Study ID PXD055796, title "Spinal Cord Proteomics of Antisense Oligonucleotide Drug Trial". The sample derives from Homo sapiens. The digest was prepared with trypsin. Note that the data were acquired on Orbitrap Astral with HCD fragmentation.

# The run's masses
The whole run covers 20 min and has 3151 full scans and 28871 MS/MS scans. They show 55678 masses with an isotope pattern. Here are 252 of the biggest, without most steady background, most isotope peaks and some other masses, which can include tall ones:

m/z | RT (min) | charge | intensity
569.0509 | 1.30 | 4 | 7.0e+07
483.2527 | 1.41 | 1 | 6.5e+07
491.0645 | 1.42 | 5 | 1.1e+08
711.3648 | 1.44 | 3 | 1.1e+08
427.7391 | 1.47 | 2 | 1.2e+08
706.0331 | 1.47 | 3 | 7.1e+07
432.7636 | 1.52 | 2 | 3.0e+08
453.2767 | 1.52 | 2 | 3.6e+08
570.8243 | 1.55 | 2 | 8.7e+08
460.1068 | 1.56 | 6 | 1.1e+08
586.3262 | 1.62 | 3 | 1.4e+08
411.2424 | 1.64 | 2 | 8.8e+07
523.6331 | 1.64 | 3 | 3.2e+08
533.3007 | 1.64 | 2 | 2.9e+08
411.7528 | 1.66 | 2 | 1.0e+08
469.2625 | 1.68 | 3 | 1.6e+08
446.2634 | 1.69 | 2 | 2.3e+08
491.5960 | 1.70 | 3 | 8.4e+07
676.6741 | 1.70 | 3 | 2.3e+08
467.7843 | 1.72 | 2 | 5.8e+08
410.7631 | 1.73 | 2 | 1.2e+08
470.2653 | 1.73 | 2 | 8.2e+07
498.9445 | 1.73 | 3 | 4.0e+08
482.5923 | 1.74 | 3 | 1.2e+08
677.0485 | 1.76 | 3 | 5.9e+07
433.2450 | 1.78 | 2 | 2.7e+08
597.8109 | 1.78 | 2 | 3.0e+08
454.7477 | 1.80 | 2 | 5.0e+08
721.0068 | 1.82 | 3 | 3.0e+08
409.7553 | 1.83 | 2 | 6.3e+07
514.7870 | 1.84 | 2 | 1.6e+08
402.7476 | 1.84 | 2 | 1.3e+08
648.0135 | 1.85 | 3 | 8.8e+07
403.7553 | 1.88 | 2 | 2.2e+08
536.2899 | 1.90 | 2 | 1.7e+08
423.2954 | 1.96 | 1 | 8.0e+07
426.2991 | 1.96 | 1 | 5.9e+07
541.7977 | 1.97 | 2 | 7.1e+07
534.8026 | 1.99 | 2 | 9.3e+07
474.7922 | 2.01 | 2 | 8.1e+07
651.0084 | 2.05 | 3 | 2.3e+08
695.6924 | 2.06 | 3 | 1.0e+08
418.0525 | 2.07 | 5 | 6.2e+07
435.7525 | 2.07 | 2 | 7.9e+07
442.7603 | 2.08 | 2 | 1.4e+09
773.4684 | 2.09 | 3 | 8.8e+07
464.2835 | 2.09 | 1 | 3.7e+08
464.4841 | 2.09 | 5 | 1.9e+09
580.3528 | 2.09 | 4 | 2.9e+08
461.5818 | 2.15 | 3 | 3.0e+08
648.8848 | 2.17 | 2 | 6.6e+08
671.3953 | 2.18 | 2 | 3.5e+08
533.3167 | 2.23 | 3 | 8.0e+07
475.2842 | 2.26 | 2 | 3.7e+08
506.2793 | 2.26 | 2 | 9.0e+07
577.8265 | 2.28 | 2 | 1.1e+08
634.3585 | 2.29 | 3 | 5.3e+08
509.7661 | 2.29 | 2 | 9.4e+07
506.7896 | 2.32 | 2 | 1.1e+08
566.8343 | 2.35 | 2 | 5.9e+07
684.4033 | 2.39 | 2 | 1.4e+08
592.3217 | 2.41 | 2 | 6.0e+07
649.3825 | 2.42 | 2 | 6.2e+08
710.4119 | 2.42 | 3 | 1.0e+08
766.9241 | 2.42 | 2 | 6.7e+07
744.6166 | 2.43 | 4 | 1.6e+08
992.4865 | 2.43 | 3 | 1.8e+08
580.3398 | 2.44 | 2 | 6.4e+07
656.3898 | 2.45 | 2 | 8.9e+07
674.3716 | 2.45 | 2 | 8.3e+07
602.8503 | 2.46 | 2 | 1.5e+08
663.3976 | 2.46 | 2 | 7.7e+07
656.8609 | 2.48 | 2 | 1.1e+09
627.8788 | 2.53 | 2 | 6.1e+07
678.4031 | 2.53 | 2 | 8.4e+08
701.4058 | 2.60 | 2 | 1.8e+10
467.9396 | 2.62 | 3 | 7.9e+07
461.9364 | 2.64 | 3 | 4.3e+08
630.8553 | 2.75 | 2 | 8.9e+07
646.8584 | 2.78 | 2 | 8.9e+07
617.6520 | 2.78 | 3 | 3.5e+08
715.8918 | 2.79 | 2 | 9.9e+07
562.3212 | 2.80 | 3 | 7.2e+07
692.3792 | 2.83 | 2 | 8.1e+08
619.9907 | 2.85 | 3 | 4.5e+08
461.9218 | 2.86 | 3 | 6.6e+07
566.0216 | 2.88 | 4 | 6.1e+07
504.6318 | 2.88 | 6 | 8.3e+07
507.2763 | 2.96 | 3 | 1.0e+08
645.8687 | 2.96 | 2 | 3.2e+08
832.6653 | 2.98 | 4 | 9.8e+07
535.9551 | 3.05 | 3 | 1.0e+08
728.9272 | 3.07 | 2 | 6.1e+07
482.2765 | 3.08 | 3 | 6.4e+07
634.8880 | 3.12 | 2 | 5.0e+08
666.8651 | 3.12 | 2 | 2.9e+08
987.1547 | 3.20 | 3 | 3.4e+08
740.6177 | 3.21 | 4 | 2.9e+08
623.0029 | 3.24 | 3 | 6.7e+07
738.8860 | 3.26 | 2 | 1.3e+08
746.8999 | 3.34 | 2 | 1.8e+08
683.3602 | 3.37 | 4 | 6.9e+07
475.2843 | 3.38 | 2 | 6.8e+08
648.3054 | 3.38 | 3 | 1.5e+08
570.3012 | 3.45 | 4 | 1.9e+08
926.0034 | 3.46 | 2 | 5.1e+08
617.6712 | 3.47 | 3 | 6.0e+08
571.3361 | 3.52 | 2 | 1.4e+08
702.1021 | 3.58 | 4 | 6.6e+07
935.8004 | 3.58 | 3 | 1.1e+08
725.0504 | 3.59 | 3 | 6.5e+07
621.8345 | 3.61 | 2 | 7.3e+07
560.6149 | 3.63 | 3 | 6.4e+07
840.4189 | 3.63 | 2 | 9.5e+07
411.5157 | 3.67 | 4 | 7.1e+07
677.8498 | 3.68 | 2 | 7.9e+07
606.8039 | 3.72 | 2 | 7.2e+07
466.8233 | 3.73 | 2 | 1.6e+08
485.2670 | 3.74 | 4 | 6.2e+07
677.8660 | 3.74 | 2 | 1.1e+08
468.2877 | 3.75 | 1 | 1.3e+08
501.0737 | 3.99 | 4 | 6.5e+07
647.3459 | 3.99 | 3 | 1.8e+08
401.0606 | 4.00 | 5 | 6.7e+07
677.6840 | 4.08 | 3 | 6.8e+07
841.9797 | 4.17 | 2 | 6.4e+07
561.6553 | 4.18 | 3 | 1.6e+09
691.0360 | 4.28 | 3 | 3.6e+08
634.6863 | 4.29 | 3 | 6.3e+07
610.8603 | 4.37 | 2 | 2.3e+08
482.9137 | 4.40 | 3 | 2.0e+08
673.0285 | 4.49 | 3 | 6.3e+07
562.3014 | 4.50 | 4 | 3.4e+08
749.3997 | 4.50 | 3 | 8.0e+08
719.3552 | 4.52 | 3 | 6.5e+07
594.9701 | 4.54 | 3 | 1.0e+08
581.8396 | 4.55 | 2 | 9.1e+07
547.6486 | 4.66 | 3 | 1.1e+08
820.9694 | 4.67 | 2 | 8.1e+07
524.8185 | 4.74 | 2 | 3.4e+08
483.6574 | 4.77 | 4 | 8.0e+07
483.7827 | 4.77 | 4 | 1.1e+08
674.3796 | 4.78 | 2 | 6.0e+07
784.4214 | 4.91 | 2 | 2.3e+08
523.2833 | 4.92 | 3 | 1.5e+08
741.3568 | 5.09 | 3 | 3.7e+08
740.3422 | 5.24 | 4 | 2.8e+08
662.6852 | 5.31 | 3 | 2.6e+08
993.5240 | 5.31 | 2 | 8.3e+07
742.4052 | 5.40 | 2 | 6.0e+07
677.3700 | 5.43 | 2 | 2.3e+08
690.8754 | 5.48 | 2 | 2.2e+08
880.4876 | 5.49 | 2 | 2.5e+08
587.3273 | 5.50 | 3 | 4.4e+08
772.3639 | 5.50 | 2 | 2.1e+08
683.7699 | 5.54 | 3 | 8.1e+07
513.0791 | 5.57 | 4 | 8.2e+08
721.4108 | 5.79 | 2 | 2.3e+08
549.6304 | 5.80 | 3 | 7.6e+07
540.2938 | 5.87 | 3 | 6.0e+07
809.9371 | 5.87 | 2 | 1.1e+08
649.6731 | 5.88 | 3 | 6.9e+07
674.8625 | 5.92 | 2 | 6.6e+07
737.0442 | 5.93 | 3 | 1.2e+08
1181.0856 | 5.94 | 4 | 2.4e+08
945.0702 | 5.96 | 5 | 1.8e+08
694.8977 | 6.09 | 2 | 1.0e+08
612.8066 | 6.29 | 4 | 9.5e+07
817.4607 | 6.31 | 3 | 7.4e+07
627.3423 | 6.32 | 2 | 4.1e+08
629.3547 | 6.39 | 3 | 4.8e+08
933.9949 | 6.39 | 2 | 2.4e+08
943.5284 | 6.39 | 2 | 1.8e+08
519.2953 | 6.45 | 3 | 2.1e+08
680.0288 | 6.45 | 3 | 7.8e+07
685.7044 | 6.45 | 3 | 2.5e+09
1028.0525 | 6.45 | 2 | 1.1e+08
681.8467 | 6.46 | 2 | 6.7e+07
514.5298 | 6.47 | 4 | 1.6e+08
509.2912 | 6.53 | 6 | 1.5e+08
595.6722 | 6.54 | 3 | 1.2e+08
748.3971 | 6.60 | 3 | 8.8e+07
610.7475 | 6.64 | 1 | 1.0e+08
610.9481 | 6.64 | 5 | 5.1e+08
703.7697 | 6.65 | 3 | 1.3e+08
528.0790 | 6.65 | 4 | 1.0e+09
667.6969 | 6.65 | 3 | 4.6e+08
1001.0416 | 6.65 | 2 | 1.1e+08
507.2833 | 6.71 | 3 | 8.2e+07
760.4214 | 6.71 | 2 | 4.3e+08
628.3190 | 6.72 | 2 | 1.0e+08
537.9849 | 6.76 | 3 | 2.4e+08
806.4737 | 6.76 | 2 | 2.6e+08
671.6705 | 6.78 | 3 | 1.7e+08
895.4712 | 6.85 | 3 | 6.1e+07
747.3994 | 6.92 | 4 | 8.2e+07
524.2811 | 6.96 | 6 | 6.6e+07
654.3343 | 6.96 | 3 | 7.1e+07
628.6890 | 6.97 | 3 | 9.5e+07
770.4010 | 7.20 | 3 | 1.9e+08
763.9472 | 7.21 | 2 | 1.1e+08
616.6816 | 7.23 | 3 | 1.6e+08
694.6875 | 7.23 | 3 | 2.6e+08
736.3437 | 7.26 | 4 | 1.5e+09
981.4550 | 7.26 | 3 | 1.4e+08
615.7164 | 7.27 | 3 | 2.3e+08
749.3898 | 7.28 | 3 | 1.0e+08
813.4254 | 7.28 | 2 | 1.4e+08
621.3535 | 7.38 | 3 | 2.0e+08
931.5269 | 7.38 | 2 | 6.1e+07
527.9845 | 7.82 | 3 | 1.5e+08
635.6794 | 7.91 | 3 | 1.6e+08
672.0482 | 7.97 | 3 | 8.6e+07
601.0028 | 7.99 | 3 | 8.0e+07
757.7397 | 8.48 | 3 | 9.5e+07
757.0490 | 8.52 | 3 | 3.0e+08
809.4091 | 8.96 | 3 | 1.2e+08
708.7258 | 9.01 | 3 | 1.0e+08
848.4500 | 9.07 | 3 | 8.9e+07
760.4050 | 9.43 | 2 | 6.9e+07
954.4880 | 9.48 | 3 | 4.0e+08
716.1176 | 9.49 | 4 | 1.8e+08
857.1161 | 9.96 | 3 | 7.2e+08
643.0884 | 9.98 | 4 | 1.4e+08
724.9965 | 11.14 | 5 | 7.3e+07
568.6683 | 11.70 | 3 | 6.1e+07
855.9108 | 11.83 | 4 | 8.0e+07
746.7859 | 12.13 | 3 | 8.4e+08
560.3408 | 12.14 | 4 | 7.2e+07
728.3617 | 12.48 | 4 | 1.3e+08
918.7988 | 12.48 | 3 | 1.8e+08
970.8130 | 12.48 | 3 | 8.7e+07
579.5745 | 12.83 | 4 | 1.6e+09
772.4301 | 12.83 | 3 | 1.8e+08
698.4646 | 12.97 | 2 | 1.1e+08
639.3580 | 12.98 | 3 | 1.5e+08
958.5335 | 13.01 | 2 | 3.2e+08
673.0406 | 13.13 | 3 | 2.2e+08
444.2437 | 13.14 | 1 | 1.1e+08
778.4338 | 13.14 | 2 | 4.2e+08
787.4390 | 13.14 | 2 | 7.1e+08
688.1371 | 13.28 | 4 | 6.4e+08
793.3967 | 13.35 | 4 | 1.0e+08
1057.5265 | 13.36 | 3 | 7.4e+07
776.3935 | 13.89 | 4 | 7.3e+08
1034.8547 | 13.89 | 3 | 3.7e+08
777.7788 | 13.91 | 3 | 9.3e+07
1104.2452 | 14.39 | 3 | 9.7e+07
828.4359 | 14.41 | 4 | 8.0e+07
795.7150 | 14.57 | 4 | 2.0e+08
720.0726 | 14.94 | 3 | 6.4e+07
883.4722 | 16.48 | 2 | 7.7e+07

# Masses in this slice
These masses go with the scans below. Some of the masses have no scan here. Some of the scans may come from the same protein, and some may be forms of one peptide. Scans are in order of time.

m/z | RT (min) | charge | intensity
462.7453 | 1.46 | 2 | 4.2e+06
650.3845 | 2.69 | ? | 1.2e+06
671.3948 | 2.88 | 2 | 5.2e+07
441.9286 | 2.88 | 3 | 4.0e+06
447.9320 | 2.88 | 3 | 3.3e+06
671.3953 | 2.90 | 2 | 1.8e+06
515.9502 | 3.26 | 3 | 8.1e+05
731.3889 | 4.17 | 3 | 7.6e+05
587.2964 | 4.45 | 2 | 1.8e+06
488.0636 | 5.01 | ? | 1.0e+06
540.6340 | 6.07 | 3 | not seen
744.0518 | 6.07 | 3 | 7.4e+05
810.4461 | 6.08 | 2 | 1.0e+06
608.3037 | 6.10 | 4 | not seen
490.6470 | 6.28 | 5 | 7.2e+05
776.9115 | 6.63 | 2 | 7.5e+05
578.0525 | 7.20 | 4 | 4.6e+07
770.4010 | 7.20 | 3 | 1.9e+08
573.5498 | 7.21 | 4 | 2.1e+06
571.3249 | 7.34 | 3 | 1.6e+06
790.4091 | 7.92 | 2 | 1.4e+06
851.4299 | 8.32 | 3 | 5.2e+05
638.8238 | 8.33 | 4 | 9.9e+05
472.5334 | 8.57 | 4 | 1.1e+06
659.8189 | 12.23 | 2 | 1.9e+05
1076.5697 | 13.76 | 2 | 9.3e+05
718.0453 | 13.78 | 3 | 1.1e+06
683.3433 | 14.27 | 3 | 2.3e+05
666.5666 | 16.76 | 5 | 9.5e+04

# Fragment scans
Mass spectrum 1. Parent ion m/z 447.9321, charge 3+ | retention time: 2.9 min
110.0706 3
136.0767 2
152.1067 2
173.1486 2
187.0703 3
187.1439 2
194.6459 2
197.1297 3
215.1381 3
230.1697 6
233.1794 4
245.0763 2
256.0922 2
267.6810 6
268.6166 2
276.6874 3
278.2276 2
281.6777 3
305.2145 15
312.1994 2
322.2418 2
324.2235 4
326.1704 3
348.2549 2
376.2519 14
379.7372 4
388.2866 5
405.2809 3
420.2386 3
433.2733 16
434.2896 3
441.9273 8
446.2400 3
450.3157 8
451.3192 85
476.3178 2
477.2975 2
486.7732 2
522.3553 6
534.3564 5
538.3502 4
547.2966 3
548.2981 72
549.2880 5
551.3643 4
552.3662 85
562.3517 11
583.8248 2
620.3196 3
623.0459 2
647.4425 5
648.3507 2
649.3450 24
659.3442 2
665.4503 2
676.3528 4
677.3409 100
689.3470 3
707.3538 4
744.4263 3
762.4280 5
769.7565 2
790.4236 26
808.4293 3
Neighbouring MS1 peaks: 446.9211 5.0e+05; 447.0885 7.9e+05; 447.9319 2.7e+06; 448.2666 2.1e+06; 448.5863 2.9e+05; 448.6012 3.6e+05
Interpretation: (+304.21)-AGDELTK(+304.21) (99%)
Identified fragments:
- internal LT-CO, 187.1439
- internal LT-H2O, 197.1297
- internal LT, 215.1381
- internal DE, 245.0763
- y2-H2O++, 267.6810
- y2++, 276.6874
- tag ion, 305.2145
- y3-H2O++, 324.2235
- a1+, 348.2549
- b1+, 376.2519
- a2+, 405.2809
- b2+, 433.2733
- y1-NH3+, 434.2896
- precursor-H2O+++, 441.9273
- y1+, 451.3192
- y2-H2O+, 534.3564
- b3+, 548.2981
- y2+, 552.3662
- y3-H2O+, 647.4425
- a4+, 649.3450
- y3+, 665.4503
- b4+, 677.3409
- a5+, 762.4280
- b5+, 790.4236

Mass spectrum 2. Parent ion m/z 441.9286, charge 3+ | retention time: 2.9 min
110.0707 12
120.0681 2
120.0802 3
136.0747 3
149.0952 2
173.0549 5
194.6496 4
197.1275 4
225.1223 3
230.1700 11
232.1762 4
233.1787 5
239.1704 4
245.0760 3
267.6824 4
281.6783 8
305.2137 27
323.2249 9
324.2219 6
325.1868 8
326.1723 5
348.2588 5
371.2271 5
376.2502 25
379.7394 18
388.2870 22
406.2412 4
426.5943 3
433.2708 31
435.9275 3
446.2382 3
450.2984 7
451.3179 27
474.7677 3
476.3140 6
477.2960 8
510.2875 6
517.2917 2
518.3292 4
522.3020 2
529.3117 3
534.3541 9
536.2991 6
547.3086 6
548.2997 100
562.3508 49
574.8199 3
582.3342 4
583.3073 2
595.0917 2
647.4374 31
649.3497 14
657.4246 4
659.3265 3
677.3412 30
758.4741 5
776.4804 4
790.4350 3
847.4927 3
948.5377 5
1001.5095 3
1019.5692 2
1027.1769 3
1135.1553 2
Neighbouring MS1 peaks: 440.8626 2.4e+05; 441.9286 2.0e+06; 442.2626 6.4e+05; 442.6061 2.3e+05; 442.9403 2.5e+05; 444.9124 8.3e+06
Relative to scan 1, the neutral mass is about 18.01 Da lighter. The peaks in common include scan 1's b1+, b2+, b3+, b4+ and y1+. Moved by the same mass, divided by the ion's charge: scan 1's y2+ to 534.3541, y2++ to 267.6824, y3+ to 647.4374.
Interpretation: (+304.21)-AGDELT(-18.01)K(+304.21) (90%)
Identified fragments:
- internal GD, 173.0549
- internal LT(-18.01), 197.1275
- internal DE, 245.0760
- y2++, 267.6824
- tag ion, 305.2137
- y3++, 324.2219
- internal ELT(-18.01), 326.1723
- a1+, 348.2588
- b1+, 376.2502
- y4-H2O++, 379.7394
- b2+, 433.2708
- precursor-H2O+++, 435.9275
- y1+, 451.3179
- y6++, 474.7677
- y2+, 534.3541
- b3+, 548.2997
- y3+, 647.4374
- a4+, 649.3497
- b4-H2O+, 659.3265
- b4+, 677.3412
- y4-H2O+, 758.4741
- y4+, 776.4804
- y6+, 948.5377

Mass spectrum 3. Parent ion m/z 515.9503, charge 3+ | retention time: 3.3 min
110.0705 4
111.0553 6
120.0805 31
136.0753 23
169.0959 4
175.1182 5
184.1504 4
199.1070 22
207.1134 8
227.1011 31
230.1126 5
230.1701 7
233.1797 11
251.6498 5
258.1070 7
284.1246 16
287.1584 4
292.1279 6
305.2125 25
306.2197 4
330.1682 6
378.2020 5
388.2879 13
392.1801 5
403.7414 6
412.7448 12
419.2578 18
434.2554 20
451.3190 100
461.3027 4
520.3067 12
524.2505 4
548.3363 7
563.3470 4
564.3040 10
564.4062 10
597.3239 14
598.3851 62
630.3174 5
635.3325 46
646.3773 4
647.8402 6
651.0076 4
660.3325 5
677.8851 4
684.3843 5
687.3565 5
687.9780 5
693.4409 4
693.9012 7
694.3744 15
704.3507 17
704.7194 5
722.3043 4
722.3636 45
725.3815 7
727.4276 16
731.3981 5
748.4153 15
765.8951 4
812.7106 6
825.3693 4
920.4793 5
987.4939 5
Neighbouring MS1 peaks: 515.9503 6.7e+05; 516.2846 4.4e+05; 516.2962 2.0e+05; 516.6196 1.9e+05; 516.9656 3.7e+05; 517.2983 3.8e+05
Interpretation: (+304.21)-NTDSPEFK(+304.21) (99%)
Identified fragments:
- imm. F, 120.0805
- internal PE-CO, 199.1070
- internal PE, 227.1011
- tag ion, 305.2125
- y4-H2O++, 403.7414
- y4++, 412.7448
- b1+, 419.2578
- y1+, 451.3190
- b2+, 520.3067
- y7++, 564.3040
- y2+, 598.3851
- b3+, 635.3325
- b4-H2O+, 704.3507
- b4+, 722.3636
- y3+, 727.4276

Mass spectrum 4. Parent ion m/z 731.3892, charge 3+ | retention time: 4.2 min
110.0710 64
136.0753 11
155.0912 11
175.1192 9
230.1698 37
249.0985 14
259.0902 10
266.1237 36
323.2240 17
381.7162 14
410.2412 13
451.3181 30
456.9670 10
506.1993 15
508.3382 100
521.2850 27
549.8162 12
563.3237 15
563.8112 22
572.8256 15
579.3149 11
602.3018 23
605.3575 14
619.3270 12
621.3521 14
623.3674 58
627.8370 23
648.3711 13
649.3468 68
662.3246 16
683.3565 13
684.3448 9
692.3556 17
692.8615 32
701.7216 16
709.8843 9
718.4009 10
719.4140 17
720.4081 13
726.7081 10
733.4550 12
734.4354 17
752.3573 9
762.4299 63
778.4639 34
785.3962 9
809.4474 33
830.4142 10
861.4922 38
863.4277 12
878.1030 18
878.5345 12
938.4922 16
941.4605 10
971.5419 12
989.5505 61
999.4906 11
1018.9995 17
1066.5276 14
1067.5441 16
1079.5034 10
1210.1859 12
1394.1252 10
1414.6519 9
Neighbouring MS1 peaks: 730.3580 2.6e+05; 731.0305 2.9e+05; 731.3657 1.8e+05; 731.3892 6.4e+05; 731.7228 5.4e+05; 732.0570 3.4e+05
Interpretation: (+304.21)-TDGALVQHQEWDGK(+304.21) (99%)
Identified fragments:
- imm. H, 110.0710
- internal QH, 266.1237
- y1+, 451.3181
- y2+, 508.3382
- b2+, 521.2850
- b8++, 563.8112
- y7++, 602.3018
- y3-H2O+, 605.3575
- b9-NH3++, 619.3270
- a4+, 621.3521
- y3+, 623.3674
- b9++, 627.8370
- b4+, 649.3468
- b10-H2O++, 683.3565
- b10++, 692.3556
- a5+, 734.4354
- b5+, 762.4299
- b11++, 785.3962
- y4+, 809.4474
- b6+, 861.4922
- y5+, 938.4922
- b7-H2O+, 971.5419
- b7+, 989.5505
- y6+, 1066.5276

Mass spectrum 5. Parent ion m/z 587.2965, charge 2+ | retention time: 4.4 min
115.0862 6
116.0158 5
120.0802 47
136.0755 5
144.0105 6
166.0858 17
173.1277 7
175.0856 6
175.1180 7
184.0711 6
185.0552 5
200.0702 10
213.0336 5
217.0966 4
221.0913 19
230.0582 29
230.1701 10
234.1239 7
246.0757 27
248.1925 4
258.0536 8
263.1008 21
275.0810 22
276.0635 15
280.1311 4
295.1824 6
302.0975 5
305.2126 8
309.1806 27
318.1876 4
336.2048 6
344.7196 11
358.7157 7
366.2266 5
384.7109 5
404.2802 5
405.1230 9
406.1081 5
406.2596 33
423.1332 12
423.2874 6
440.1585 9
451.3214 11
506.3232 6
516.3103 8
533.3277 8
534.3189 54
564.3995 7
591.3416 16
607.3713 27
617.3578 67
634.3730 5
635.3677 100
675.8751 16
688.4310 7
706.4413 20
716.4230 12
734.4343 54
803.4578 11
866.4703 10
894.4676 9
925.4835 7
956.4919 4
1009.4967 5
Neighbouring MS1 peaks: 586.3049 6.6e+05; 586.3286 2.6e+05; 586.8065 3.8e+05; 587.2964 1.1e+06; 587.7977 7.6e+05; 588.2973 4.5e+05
Interpretation: (+304.21)-TQTVC(+57.02)NF (99%)
Identified fragments:
- imm. F, 120.0802
- y1+, 166.0858
- y2-NH3+, 263.1008
- internal C(+57.02)N, 275.0810
- y2+, 280.1311
- tag ion, 305.2126
- b1+, 406.2596
- y3-NH3+, 423.1332
- y3+, 440.1585
- a2+, 506.3232
- b2-H2O+, 516.3103
- b2+, 534.3189
- a3+, 607.3713
- b3-H2O+, 617.3578
- b3+, 635.3677
- a4+, 706.4413
- b4-H2O+, 716.4230
- b4+, 734.4343
- a5+, 866.4703
- b5+, 894.4676

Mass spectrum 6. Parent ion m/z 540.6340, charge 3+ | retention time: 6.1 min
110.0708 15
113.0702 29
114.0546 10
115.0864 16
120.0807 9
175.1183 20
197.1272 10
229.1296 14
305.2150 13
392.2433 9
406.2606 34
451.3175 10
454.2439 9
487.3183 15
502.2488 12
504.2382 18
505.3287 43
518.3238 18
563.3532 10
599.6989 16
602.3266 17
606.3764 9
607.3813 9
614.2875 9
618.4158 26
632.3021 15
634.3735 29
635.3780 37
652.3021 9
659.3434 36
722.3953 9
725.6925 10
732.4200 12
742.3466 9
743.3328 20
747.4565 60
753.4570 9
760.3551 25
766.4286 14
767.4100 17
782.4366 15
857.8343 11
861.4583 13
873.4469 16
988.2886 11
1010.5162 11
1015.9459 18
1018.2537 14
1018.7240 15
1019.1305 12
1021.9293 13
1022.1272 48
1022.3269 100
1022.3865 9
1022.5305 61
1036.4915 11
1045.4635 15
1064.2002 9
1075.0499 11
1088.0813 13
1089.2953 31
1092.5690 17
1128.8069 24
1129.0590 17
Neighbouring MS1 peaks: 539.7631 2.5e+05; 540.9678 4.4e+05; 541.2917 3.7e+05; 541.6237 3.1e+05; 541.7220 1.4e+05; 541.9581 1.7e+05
Interpretation: (+304.21)-SLLEIQQEEAR (99%)
Identified fragments:
- y1+, 175.1183
- y2-NH3+, 229.1296
- tag ion, 305.2150
- b1+, 392.2433
- b2-H2O+, 487.3183
- y4+, 504.2382
- b2+, 505.3287
- y5-H2O+, 614.2875
- b3+, 618.4158
- y5+, 632.3021
- y6-H2O+, 742.3466
- y6-NH3+, 743.3328
- b4+, 747.4565
- y6+, 760.3551
- y7+, 873.4469
Probable co-eluting peptide: (+304.21)-VNVDEVGGEALGR, 3+, precursor 540.29. Ions: b2+ 518.3238, y6+ 602.3266, y7+ 659.3434, b4+ 732.4200, b5+ 861.4583

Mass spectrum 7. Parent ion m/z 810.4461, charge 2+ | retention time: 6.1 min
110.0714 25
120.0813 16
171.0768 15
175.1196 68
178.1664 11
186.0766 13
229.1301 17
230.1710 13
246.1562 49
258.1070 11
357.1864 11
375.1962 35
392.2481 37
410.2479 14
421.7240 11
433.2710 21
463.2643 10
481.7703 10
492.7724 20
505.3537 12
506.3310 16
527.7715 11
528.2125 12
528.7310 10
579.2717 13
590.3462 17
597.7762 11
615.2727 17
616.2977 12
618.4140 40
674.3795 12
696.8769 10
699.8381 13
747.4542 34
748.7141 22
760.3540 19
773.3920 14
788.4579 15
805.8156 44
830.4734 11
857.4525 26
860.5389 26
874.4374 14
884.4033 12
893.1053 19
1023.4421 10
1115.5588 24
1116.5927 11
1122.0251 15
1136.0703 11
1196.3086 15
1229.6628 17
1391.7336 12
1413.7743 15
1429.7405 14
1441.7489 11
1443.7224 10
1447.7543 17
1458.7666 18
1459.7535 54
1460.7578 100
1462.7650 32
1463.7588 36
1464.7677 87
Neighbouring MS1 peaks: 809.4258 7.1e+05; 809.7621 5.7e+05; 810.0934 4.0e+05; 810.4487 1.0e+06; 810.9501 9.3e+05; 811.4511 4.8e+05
Same neutral mass as scan 6, at another charge and at about the same time. Recurring here: that scan's b1+, b3+, b4+, y1+ and y6+.
Interpretation: (+304.21)-SLLEIQQEEAR (99%)
Identified fragments:
- y1+, 175.1196
- y2-NH3+, 229.1301
- y2+, 246.1562
- y3-H2O+, 357.1864
- y3+, 375.1962
- b1+, 392.2481
- y5-NH3+, 615.2727
- b3+, 618.4140
- b4+, 747.4542
- y6+, 760.3540
- b5+, 860.5389
- y9+, 1115.5588

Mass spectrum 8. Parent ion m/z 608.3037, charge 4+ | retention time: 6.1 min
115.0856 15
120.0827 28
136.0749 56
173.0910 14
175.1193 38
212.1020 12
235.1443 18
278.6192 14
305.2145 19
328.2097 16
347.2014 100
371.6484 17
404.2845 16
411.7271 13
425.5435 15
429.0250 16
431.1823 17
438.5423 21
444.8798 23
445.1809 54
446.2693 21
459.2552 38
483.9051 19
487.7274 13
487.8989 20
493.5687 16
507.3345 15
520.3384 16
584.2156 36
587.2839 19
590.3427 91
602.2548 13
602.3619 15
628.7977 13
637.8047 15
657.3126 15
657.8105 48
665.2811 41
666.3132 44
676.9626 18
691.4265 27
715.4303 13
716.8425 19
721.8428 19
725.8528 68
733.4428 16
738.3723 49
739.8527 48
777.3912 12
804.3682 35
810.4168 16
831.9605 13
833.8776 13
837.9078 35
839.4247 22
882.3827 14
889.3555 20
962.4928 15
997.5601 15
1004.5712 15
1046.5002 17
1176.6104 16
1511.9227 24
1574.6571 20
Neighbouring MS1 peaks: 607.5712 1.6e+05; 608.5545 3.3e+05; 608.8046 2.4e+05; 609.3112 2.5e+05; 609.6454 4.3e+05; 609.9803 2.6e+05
Interpretation: (+304.21)-VADPDHD(-18.01)HTGFLTEYVATR (40%); or (+304.21)-VADPD(-18.01)HDHTGFLTEYVATR (40%); or (+304.21)-VADPDHDHT(-18.01)GFLTEYVATR (10%)
The peaks do not settle the modification site.
Identified fragments, taking the likeliest candidate:
- imm. F, 120.0827
- imm. Y, 136.0749
- y1+, 175.1193
- tag ion, 305.2145
- y3+, 347.2014
- b1+, 404.2845
- b9+++, 425.5435
- y4+, 446.2693
- b11+++, 493.5687
- internal PDHD(-18.01)H, 584.2156
- b8++, 587.2839
- b3+, 590.3427
- b9-H2O++, 628.7977
- b9++, 637.8047
- b10-H2O++, 657.3126
- b10++, 666.3132
- y6+, 738.3723
- b11++, 739.8527
- b13-H2O++, 837.9078
- y7+, 839.4247

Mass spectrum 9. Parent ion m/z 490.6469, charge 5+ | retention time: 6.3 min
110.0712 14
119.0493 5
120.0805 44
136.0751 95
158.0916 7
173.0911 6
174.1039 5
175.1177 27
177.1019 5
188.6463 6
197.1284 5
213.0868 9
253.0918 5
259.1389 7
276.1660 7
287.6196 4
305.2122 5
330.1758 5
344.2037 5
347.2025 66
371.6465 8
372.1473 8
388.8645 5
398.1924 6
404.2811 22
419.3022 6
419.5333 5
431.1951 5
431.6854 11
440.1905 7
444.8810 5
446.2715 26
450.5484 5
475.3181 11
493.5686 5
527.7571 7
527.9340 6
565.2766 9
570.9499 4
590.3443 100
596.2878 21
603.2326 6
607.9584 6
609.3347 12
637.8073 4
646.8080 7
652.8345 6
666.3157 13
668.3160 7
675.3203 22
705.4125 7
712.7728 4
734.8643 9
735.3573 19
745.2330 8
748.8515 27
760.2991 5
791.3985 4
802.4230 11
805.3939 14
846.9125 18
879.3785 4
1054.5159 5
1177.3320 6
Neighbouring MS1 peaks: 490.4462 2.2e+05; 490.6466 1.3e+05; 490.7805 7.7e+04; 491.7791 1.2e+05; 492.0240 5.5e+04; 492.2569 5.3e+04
Interpretation: (+304.21)-VADPDHDHTGFLTEYVATR selected as M+1 (99%)
Identified fragments:
- imm. H, 110.0712
- imm. F, 120.0805
- imm. Y, 136.0751
- y1-NH3+, 158.0916
- internal AT, 173.0911
- y3++, 174.1039
- y1+, 175.1177
- internal DP, 213.0868
- internal DH, 253.0918
- y2-NH3+, 259.1389
- y2+, 276.1660
- tag ion, 305.2122
- y3-NH3+, 330.1758
- y3+, 347.2025
- b1+, 404.2811
- y4+, 446.2715
- b10+++, 450.5484
- b2+, 475.3181
- b7++, 527.7571
- b13+++, 570.9499
- b3+, 590.3443
- b8++, 596.2878
- y5+, 609.3347
- b9-H2O++, 637.8073
- b9++, 646.8080
- b10-H2O++, 666.3157
- b15+++, 668.3160
- b10++, 675.3203
- b11++, 748.8515
- b5+, 802.4230
- b12++, 805.3939
- b13-H2O++, 846.9125
- b7+, 1054.5159

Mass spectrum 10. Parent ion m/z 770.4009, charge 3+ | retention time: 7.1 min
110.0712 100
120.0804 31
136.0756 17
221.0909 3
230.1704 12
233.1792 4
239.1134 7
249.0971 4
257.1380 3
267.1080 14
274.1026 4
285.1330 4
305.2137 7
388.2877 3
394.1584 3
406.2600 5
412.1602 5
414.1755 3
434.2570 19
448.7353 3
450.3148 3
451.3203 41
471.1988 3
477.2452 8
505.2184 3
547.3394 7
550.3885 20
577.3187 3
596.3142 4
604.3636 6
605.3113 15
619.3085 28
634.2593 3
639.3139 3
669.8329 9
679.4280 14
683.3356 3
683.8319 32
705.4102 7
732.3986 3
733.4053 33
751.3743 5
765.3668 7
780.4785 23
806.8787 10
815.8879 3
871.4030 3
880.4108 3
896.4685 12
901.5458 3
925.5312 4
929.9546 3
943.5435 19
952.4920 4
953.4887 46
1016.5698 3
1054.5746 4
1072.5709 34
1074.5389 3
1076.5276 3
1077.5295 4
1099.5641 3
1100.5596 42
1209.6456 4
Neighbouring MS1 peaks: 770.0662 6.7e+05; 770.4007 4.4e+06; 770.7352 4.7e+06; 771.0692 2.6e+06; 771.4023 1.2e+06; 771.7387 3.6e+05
Interpretation: (+304.21)-ELGEYGFHEYTEVK(+304.21) (99%)
Identified fragments:
- imm. H, 110.0712
- imm. F, 120.0804
- imm. Y, 136.0756
- internal YG, 221.0909
- internal HE-CO, 239.1134
- internal HE-H2O, 249.0971
- internal FH-CO, 257.1380
- internal HE, 267.1080
- internal FH, 285.1330
- tag ion, 305.2137
- internal EYT, 394.1584
- a1+, 406.2600
- internal FHE, 414.1755
- b1+, 434.2570
- y1+, 451.3203
- internal GFHE, 471.1988
- internal YGFH, 505.2184
- b2+, 547.3394
- y2+, 550.3885
- y7-H2O++, 596.3142
- b3+, 604.3636
- b8++, 619.3085
- y3+, 679.4280
- b9++, 683.8319
- a4+, 705.4102
- b4+, 733.4053
- b10++, 765.3668
- y4+, 780.4785
- b11-H2O++, 806.8787
- b11++, 815.8879
- b12-H2O++, 871.4030
- b12++, 880.4108
- b5+, 896.4685
- y5-H2O+, 925.5312
- b13++, 929.9546
- y5+, 943.5435
- b6+, 953.4887
- y6-H2O+, 1054.5746
- a7+, 1072.5709
- b7+, 1100.5596
- y7+, 1209.6456

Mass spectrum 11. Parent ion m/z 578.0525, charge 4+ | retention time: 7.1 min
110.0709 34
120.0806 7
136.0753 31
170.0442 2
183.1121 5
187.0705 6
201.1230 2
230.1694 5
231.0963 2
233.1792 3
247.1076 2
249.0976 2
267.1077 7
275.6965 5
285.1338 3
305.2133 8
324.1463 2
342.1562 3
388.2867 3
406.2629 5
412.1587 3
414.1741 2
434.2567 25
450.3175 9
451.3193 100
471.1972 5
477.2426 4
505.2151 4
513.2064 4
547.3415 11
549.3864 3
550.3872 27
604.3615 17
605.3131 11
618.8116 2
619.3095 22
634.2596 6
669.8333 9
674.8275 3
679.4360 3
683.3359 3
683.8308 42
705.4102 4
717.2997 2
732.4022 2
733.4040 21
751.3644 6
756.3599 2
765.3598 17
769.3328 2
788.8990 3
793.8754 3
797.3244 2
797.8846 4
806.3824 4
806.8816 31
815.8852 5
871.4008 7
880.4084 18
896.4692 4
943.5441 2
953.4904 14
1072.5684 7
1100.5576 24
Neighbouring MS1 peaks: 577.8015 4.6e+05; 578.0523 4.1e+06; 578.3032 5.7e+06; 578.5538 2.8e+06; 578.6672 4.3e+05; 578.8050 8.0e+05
The same neutral mass as scan 10, at another charge and at about the same time. Shared peaks include that scan's b9++, b10++, b11++, b12++, y1+, y2+, y3+ and y5+.
Interpretation: (+304.21)-ELGEYGFHEYTEVK(+304.21) (99%)
Identified fragments:
- imm. H, 110.0709
- imm. F, 120.0806
- imm. Y, 136.0753
- internal GE, 187.0705
- internal TE, 231.0963
- internal HE-H2O, 249.0976
- internal HE, 267.1077
- y2++, 275.6965
- internal FH, 285.1338
- tag ion, 305.2133
- internal GFH, 342.1562
- a1+, 406.2629
- internal FHE, 414.1741
- b1+, 434.2567
- y1+, 451.3193
- internal GFHE, 471.1972
- internal YGFH, 505.2151
- b2+, 547.3415
- y2+, 550.3872
- b3+, 604.3615
- b8++, 619.3095
- b9-H2O++, 674.8275
- y3+, 679.4360
- b9++, 683.8308
- a4+, 705.4102
- b4+, 733.4040
- b10-H2O++, 756.3599
- b10++, 765.3598
- y10++, 788.8990
- b11-H2O++, 806.8816
- b11++, 815.8852
- b12-H2O++, 871.4008
- b12++, 880.4084
- b5+, 896.4692
- y5+, 943.5441
- b6+, 953.4904
- y6+, 1072.5684
- b7+, 1100.5576

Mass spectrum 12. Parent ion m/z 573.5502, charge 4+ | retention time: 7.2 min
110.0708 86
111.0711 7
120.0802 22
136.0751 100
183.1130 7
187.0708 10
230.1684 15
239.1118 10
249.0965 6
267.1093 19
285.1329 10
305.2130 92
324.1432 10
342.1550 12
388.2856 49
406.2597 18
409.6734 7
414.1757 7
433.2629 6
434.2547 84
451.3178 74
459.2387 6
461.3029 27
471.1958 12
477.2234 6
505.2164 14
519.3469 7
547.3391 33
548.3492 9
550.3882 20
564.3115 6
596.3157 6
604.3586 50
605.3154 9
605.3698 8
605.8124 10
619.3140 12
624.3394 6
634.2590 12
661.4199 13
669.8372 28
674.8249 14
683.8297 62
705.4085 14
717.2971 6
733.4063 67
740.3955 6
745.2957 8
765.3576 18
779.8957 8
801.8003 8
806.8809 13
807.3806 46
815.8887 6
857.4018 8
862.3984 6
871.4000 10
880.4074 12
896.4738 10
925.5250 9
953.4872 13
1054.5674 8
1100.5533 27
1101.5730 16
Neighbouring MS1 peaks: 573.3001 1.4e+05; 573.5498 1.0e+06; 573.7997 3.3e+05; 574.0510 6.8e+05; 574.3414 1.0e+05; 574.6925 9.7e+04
Interpretation: (+304.21)-ELGEYGFHEYTE(-18.01)VK(+304.21) (45%); or (+304.21)-ELGEYGFHEYT(-18.01)EVK(+304.21) (40%)
The peaks do not settle the modification site.
Identified fragments, taking the likeliest candidate:
- imm. H, 110.0708
- imm. F, 120.0802
- imm. Y, 136.0751
- internal GE, 187.0708
- internal HE-CO, 239.1118
- internal HE-H2O, 249.0965
- internal HE, 267.1093
- internal FH, 285.1329
- tag ion, 305.2130
- internal GFH, 342.1550
- a1+, 406.2597
- internal FHE, 414.1757
- b1+, 434.2547
- y1+, 451.3178
- internal GFHE, 471.1958
- internal YGFH, 505.2164
- a2+, 519.3469
- b2+, 547.3391
- y2+, 550.3882
- y7++, 596.3157
- b3+, 604.3586
- b8++, 619.3140
- y3+, 661.4199
- b9-H2O++, 674.8249
- b9++, 683.8297
- a4+, 705.4085
- b4+, 733.4063
- b10++, 765.3576
- y10++, 779.8957
- b11-H2O++, 806.8809
- b11++, 815.8887
- b12-H2O++, 862.3984
- b12++, 871.4000
- b5+, 896.4738
- y5+, 925.5250
- b6+, 953.4872
- y6+, 1054.5674
- b7+, 1100.5533

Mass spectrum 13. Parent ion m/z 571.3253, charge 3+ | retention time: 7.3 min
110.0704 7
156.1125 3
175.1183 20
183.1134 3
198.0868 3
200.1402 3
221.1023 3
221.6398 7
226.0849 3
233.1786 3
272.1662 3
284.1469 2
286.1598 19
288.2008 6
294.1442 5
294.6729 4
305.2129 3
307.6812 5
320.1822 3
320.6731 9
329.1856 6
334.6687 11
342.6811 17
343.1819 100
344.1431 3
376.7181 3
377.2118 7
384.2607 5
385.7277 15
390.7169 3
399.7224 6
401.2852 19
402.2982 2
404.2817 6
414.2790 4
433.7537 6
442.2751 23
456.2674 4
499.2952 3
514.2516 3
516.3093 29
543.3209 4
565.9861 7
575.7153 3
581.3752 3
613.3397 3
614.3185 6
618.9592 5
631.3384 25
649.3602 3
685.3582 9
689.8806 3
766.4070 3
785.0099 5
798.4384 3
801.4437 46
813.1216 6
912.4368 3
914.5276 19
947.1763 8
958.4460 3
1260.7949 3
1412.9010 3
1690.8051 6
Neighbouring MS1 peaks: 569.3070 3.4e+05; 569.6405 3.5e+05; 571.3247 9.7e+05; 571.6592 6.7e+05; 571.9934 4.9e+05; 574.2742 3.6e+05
Interpretation: (+304.21)-HENIIGIN(+0.98)DIIR (99%)
Identified fragments:
- imm. H, 110.0704
- y1+, 175.1183
- b1++, 221.6398
- b2++, 286.1598
- y2+, 288.2008
- tag ion, 305.2129
- b3-NH3++, 334.6687
- b3++, 343.1819
- internal IN(+0.98)D, 344.1431
- y3-NH3+, 384.2607
- b4-H2O++, 390.7169
- b4++, 399.7224
- y3+, 401.2852
- a1+, 414.2790
- b1+, 442.2751
- b5++, 456.2674
- y4+, 516.3093
- a2+, 543.3209
- y5-NH3+, 614.3185
- y5+, 631.3384
- b3+, 685.3582
- b4+, 798.4384
- y7+, 801.4437
- y8+, 914.5276

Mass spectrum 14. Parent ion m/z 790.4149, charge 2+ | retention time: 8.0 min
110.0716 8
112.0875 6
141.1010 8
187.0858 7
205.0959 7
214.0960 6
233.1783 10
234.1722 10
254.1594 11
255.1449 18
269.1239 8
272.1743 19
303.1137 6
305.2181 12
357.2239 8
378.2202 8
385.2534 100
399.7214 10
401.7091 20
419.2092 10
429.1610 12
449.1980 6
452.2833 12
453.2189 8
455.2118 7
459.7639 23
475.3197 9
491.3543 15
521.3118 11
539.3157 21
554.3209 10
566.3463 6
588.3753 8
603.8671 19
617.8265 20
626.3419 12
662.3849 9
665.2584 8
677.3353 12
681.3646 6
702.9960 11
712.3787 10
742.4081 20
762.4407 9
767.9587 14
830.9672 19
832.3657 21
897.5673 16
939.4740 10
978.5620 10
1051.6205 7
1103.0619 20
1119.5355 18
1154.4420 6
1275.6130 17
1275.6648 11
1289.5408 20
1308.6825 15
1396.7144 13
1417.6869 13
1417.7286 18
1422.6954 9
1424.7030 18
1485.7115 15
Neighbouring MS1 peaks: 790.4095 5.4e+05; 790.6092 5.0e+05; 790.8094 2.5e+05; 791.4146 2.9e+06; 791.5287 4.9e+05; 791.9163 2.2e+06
Interpretation: (+304.21)-FSSPDEIDLPR (99%)
Identified fragments:
- imm. R-NH3, 112.0875
- y2-H2O+, 254.1594
- y2-NH3+, 255.1449
- y2+, 272.1743
- y3+, 385.2534
- internal SPDE, 429.1610
- b1+, 452.2833
- internal PDEI, 455.2118
- b2-H2O+, 521.3118
- b2+, 539.3157
- b3+, 626.3419
- y6+, 742.4081
- b9+, 1308.6825

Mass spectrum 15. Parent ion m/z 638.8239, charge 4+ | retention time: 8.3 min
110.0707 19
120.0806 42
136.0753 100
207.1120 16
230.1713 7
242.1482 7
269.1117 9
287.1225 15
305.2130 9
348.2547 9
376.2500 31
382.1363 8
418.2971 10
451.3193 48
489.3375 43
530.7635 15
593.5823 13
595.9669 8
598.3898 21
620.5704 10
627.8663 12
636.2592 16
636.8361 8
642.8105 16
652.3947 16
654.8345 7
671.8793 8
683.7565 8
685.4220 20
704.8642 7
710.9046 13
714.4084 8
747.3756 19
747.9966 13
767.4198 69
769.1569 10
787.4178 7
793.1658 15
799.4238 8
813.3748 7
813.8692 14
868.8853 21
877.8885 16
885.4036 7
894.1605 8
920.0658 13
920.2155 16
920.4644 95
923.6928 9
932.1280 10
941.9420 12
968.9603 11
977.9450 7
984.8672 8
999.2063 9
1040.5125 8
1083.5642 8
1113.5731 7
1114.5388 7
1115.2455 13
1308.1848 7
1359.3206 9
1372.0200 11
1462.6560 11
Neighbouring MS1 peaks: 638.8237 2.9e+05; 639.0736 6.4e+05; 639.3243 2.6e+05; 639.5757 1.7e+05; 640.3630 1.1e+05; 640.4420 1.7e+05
Interpretation: (+304.21)-ALYDYEGQEHDELSFK(+304.21) (99%)
Identified fragments:
- imm. H, 110.0707
- imm. F, 120.0806
- imm. Y, 136.0753
- tag ion, 305.2130
- a1+, 348.2547
- b1+, 376.2500
- internal EHD, 382.1363
- y1+, 451.3193
- b2+, 489.3375
- y12+++, 595.9669
- y2+, 598.3898
- b3+, 652.3947
- y8++, 654.8345
- y3+, 685.4220
- y10++, 747.3756
- b4+, 767.4198
- b11++, 813.3748
- b11++ 13C, 813.8692
- b12-H2O++, 868.8853
- b12++, 877.8885
- y13-H2O++, 941.9420
- b14-H2O++, 968.9603
- b14++, 977.9450

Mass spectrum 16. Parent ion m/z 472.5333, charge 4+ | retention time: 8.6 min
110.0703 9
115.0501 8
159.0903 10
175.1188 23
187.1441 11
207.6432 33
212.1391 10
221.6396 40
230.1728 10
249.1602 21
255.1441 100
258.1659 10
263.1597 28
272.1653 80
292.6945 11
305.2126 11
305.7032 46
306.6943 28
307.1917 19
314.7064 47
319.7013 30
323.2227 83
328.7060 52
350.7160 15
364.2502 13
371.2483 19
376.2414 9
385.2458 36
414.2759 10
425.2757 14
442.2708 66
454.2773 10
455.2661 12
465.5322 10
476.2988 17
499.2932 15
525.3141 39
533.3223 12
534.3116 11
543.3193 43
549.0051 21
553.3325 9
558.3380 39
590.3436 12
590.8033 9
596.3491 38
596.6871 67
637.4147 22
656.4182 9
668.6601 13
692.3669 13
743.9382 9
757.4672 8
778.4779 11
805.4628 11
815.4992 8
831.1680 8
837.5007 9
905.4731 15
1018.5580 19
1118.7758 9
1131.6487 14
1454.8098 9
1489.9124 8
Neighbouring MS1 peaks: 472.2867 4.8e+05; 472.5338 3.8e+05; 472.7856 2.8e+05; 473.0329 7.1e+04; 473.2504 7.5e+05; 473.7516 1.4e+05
Interpretation: no peptide assigned

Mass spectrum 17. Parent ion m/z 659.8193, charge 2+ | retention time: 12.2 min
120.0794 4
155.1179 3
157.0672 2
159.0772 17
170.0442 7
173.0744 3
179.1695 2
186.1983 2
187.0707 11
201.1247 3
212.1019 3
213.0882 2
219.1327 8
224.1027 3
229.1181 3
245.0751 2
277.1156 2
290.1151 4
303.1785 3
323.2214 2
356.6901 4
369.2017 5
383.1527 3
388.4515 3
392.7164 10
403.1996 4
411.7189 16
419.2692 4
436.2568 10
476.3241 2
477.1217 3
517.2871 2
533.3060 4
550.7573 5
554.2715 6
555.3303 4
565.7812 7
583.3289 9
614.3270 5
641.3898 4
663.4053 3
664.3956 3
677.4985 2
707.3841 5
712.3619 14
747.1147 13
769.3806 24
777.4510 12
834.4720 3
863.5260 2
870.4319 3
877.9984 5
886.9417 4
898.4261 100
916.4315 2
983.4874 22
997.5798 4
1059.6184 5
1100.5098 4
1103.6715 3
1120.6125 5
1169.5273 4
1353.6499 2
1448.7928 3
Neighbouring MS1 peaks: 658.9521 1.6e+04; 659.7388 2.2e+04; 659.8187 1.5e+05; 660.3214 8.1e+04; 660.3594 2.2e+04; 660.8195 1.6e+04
Interpretation: (+304.21)-MFEGEMASL (99%)
Identified fragments:
- imm. F, 120.0794
- internal AS, 159.0772
- internal EG, 187.0707
- y2-H2O+, 201.1247
- y2+, 219.1327
- internal FE, 277.1156
- internal MAS, 290.1151
- y4-H2O+, 403.1996
- b1+, 436.2568
- a2+, 555.3303
- b2+, 583.3289
- b3+, 712.3619
- b4+, 769.3806
- a5+, 870.4319
- b5+, 898.4261
- b7+, 1100.5098
- b8-H2O+, 1169.5273

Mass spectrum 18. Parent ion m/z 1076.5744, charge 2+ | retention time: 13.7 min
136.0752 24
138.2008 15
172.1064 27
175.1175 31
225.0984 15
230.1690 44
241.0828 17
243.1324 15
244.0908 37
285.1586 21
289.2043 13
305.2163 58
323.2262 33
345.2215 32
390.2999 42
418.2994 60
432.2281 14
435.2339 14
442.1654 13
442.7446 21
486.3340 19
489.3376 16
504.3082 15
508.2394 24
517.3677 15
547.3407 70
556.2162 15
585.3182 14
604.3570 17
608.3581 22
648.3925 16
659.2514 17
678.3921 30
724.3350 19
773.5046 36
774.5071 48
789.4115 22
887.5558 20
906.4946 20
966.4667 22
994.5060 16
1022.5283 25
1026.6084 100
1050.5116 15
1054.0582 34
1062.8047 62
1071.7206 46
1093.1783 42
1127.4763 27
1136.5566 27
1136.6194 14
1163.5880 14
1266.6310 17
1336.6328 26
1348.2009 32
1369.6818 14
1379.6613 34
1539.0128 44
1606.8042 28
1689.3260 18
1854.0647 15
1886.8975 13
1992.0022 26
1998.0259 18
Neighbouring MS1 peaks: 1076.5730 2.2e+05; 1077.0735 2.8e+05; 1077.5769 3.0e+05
Interpretation: (+304.21)-LEIINEDDVEAYVGLR (99%)
Identified fragments:
- imm. Y, 136.0752
- y1+, 175.1175
- tag ion, 305.2163
- y3+, 345.2215
- a1+, 390.2999
- b1+, 418.2994
- b2+, 547.3407
- y6+, 678.3921
- b4+, 773.5046
- y7-H2O+, 789.4115
- b5+, 887.5558
- y8+, 906.4946
- y10+, 1136.5566
- y12+, 1379.6613

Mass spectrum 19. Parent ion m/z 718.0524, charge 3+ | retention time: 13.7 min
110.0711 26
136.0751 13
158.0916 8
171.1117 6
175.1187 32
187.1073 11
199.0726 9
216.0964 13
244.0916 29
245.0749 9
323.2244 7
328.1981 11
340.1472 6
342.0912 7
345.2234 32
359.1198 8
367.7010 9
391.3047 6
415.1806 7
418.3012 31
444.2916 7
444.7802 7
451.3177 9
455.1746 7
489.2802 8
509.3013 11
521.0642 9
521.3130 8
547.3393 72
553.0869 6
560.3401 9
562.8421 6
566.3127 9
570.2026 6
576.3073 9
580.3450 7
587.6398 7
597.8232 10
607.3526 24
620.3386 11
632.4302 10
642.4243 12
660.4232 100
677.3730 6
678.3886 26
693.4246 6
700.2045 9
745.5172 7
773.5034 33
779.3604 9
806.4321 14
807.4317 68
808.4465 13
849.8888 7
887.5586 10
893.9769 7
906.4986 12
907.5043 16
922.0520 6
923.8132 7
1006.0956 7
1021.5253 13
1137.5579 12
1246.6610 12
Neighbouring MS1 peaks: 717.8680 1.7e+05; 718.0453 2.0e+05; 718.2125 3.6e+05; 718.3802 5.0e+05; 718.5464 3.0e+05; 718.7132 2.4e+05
Same neutral mass as scan 18, in a different charge state and at about the same time. Recurring here: that scan's b1+, b2+, b4+, b5+, y1+, y3+, y6+ and y8+.
Interpretation: (+304.21)-LEIINEDDVEAYVGLR (99%)
Identified fragments:
- imm. Y, 136.0751
- y1-NH3+, 158.0916
- internal GL, 171.1117
- y1+, 175.1187
- internal NE-CO, 216.0964
- internal NE, 244.0916
- internal ED, 245.0749
- y3-NH3+, 328.1981
- y3+, 345.2234
- internal NED, 359.1198
- internal DVEA, 415.1806
- b1+, 418.3012
- y4+, 444.2916
- b2+, 547.3393
- y5+, 607.3526
- a3+, 632.4302
- b3-H2O+, 642.4243
- b3+, 660.4232
- y6+, 678.3886
- a4+, 745.5172
- b4+, 773.5034
- y7+, 807.4317
- b5+, 887.5586
- y8+, 906.4986
- y9+, 1021.5253
- b8+, 1246.6610

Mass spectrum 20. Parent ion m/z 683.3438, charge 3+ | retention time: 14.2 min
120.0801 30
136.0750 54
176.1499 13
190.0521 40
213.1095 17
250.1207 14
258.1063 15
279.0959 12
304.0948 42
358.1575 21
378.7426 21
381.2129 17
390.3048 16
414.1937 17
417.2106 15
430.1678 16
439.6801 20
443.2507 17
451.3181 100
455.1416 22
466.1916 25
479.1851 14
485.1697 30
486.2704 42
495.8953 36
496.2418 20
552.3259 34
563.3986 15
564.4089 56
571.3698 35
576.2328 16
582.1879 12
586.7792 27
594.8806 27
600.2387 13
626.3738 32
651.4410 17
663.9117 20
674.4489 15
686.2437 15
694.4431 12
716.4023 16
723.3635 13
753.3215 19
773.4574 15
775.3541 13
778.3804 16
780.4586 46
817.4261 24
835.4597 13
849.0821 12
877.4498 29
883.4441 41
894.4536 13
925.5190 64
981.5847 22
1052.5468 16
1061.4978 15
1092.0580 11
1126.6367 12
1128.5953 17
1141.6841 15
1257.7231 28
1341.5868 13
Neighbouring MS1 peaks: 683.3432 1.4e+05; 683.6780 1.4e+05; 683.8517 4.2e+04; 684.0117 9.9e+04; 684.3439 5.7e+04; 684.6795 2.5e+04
Interpretation: (+42.01)-M(+15.99)NPESSIFIEDYLK(+304.21) (90%)
Identified fragments:
- imm. F, 120.0801
- imm. Y, 136.0750
- b1+, 190.0521
- b2+, 304.0948
- internal IED, 358.1575
- y1+, 451.3181
- b4-CH4SO+, 466.1916
- y5++, 486.2704
- b6-H2O+, 686.2437
- y9++, 716.4023

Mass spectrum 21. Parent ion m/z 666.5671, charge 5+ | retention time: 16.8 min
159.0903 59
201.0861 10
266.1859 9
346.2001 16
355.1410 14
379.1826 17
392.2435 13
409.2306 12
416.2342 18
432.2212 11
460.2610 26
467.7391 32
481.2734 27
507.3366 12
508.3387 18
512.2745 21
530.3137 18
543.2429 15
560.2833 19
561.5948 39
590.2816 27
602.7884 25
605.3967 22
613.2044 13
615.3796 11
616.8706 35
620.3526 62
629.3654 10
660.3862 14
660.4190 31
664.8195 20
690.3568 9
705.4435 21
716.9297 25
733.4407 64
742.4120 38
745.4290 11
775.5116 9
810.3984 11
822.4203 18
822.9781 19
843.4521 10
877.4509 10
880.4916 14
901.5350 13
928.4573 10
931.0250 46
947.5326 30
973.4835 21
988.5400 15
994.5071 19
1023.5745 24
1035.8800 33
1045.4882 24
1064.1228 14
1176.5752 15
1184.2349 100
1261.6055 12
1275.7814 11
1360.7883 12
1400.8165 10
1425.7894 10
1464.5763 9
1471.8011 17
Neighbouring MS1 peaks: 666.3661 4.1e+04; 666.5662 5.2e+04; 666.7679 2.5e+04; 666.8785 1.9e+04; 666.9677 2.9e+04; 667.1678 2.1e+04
Interpretation: (+304.21)-SIDIWSVGC(+57.02)ILAEM(+15.99)LSNRPIFPGK(+304.21) selected as M+1 (90%)
Identified fragments:
- imm. W, 159.0903
- b1+, 392.2435
- y2+, 508.3387
- y8++, 616.8706
- b3+, 620.3526
- y9++, 660.3862
- a4+, 705.4435
- y10++, 716.9297
- b4+, 733.4407
- b6-H2O+, 988.5400

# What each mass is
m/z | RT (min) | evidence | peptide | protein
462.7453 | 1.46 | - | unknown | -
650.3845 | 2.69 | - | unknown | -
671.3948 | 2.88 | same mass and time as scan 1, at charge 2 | (+304.21)-AGDELTK(+304.21) | PACSIN2 (or a close relative)
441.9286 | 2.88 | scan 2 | (+304.21)-AGDELT(-18.01)K(+304.21) | PACSIN2 (or a close relative)
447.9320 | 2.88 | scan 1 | (+304.21)-AGDELTK(+304.21) | PACSIN2 (or a close relative)
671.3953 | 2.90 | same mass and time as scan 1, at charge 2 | (+304.21)-AGDELTK(+304.21) | PACSIN2 (or a close relative)
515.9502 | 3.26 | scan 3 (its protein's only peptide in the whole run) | (+304.21)-NTDSPEFK(+304.21) | CC2D1A (rests on one peptide)
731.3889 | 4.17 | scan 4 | (+304.21)-TDGALVQHQEWDGK(+304.21) | FABP5 (or a close relative)
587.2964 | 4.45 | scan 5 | (+304.21)-TQTVC(+57.02)NF | FABP5 (or a close relative)
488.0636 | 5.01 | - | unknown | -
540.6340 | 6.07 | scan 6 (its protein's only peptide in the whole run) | (+304.21)-SLLEIQQEEAR | GIGYF2 (rests on one peptide)
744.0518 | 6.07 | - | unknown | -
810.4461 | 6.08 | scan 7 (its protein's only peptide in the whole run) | (+304.21)-SLLEIQQEEAR | GIGYF2 (rests on one peptide)
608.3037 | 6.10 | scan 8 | (+304.21)-VADPDHD(-18.01)HTGFLTEYVATR (site uncertain) | MAPK1
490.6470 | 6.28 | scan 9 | (+304.21)-VADPDHDHTGFLTEYVATR selected as M+1 | MAPK1
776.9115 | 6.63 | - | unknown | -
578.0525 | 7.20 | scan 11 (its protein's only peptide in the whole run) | (+304.21)-ELGEYGFHEYTEVK(+304.21) | ALDH1A1 (rests on one peptide)
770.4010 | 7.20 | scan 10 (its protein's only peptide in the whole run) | (+304.21)-ELGEYGFHEYTEVK(+304.21) | ALDH1A1 (rests on one peptide)
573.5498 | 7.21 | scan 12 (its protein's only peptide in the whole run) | (+304.21)-ELGEYGFHEYTE(-18.01)VK(+304.21) (site uncertain) | ALDH1A1 (rests on one peptide)
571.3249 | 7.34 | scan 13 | (+304.21)-HENIIGIN(+0.98)DIIR | MAPK1
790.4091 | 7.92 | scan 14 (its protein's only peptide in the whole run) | (+304.21)-FSSPDEIDLPR | MIA3 (rests on one peptide)
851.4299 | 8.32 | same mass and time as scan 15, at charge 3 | (+304.21)-ALYDYEGQEHDELSFK(+304.21) | PACSIN2
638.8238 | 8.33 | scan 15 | (+304.21)-ALYDYEGQEHDELSFK(+304.21) | PACSIN2
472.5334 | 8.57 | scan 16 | unknown | -
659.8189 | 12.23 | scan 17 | (+304.21)-MFEGEMASL | FN3KRP
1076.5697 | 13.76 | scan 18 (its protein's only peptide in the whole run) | (+304.21)-LEIINEDDVEAYVGLR | NTRK2 (rests on one peptide)
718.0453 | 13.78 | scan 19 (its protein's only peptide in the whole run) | (+304.21)-LEIINEDDVEAYVGLR | NTRK2 (rests on one peptide)
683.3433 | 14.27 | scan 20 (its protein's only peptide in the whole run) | (+42.01)-M(+15.99)NPESSIFIEDYLK(+304.21) | APOL2 (rests on one peptide)
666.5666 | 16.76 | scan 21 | (+304.21)-SIDIWSVGC(+57.02)ILAEM(+15.99)LSNRPIFPGK(+304.21) selected as M+1 | MAPK1 (or a close relative)

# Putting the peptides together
- Scans 1, 2 and 15: 2 peptides of Protein kinase C and casein kinase substrate in neurons protein 2 (PACSIN2, Q9UNF0). These scans cover residues 433-455 of its 486 residues. 1 of the peptides could also come from a close relative.
- Scans 4 and 5: 2 peptides of Fatty acid-binding protein 5 (FABP5, Q01469). These scans cover residues 83-103 of its 135 residues. Each could also come from a close relative.
- Scans 8, 9, 13 and 21: 3 peptides of Mitogen-activated protein kinase 1 (MAPK1, P28482). These scans cover residues 80-91, 173-191 and 208-231 of its 360 residues. 1 of the peptides could also come from a close relative.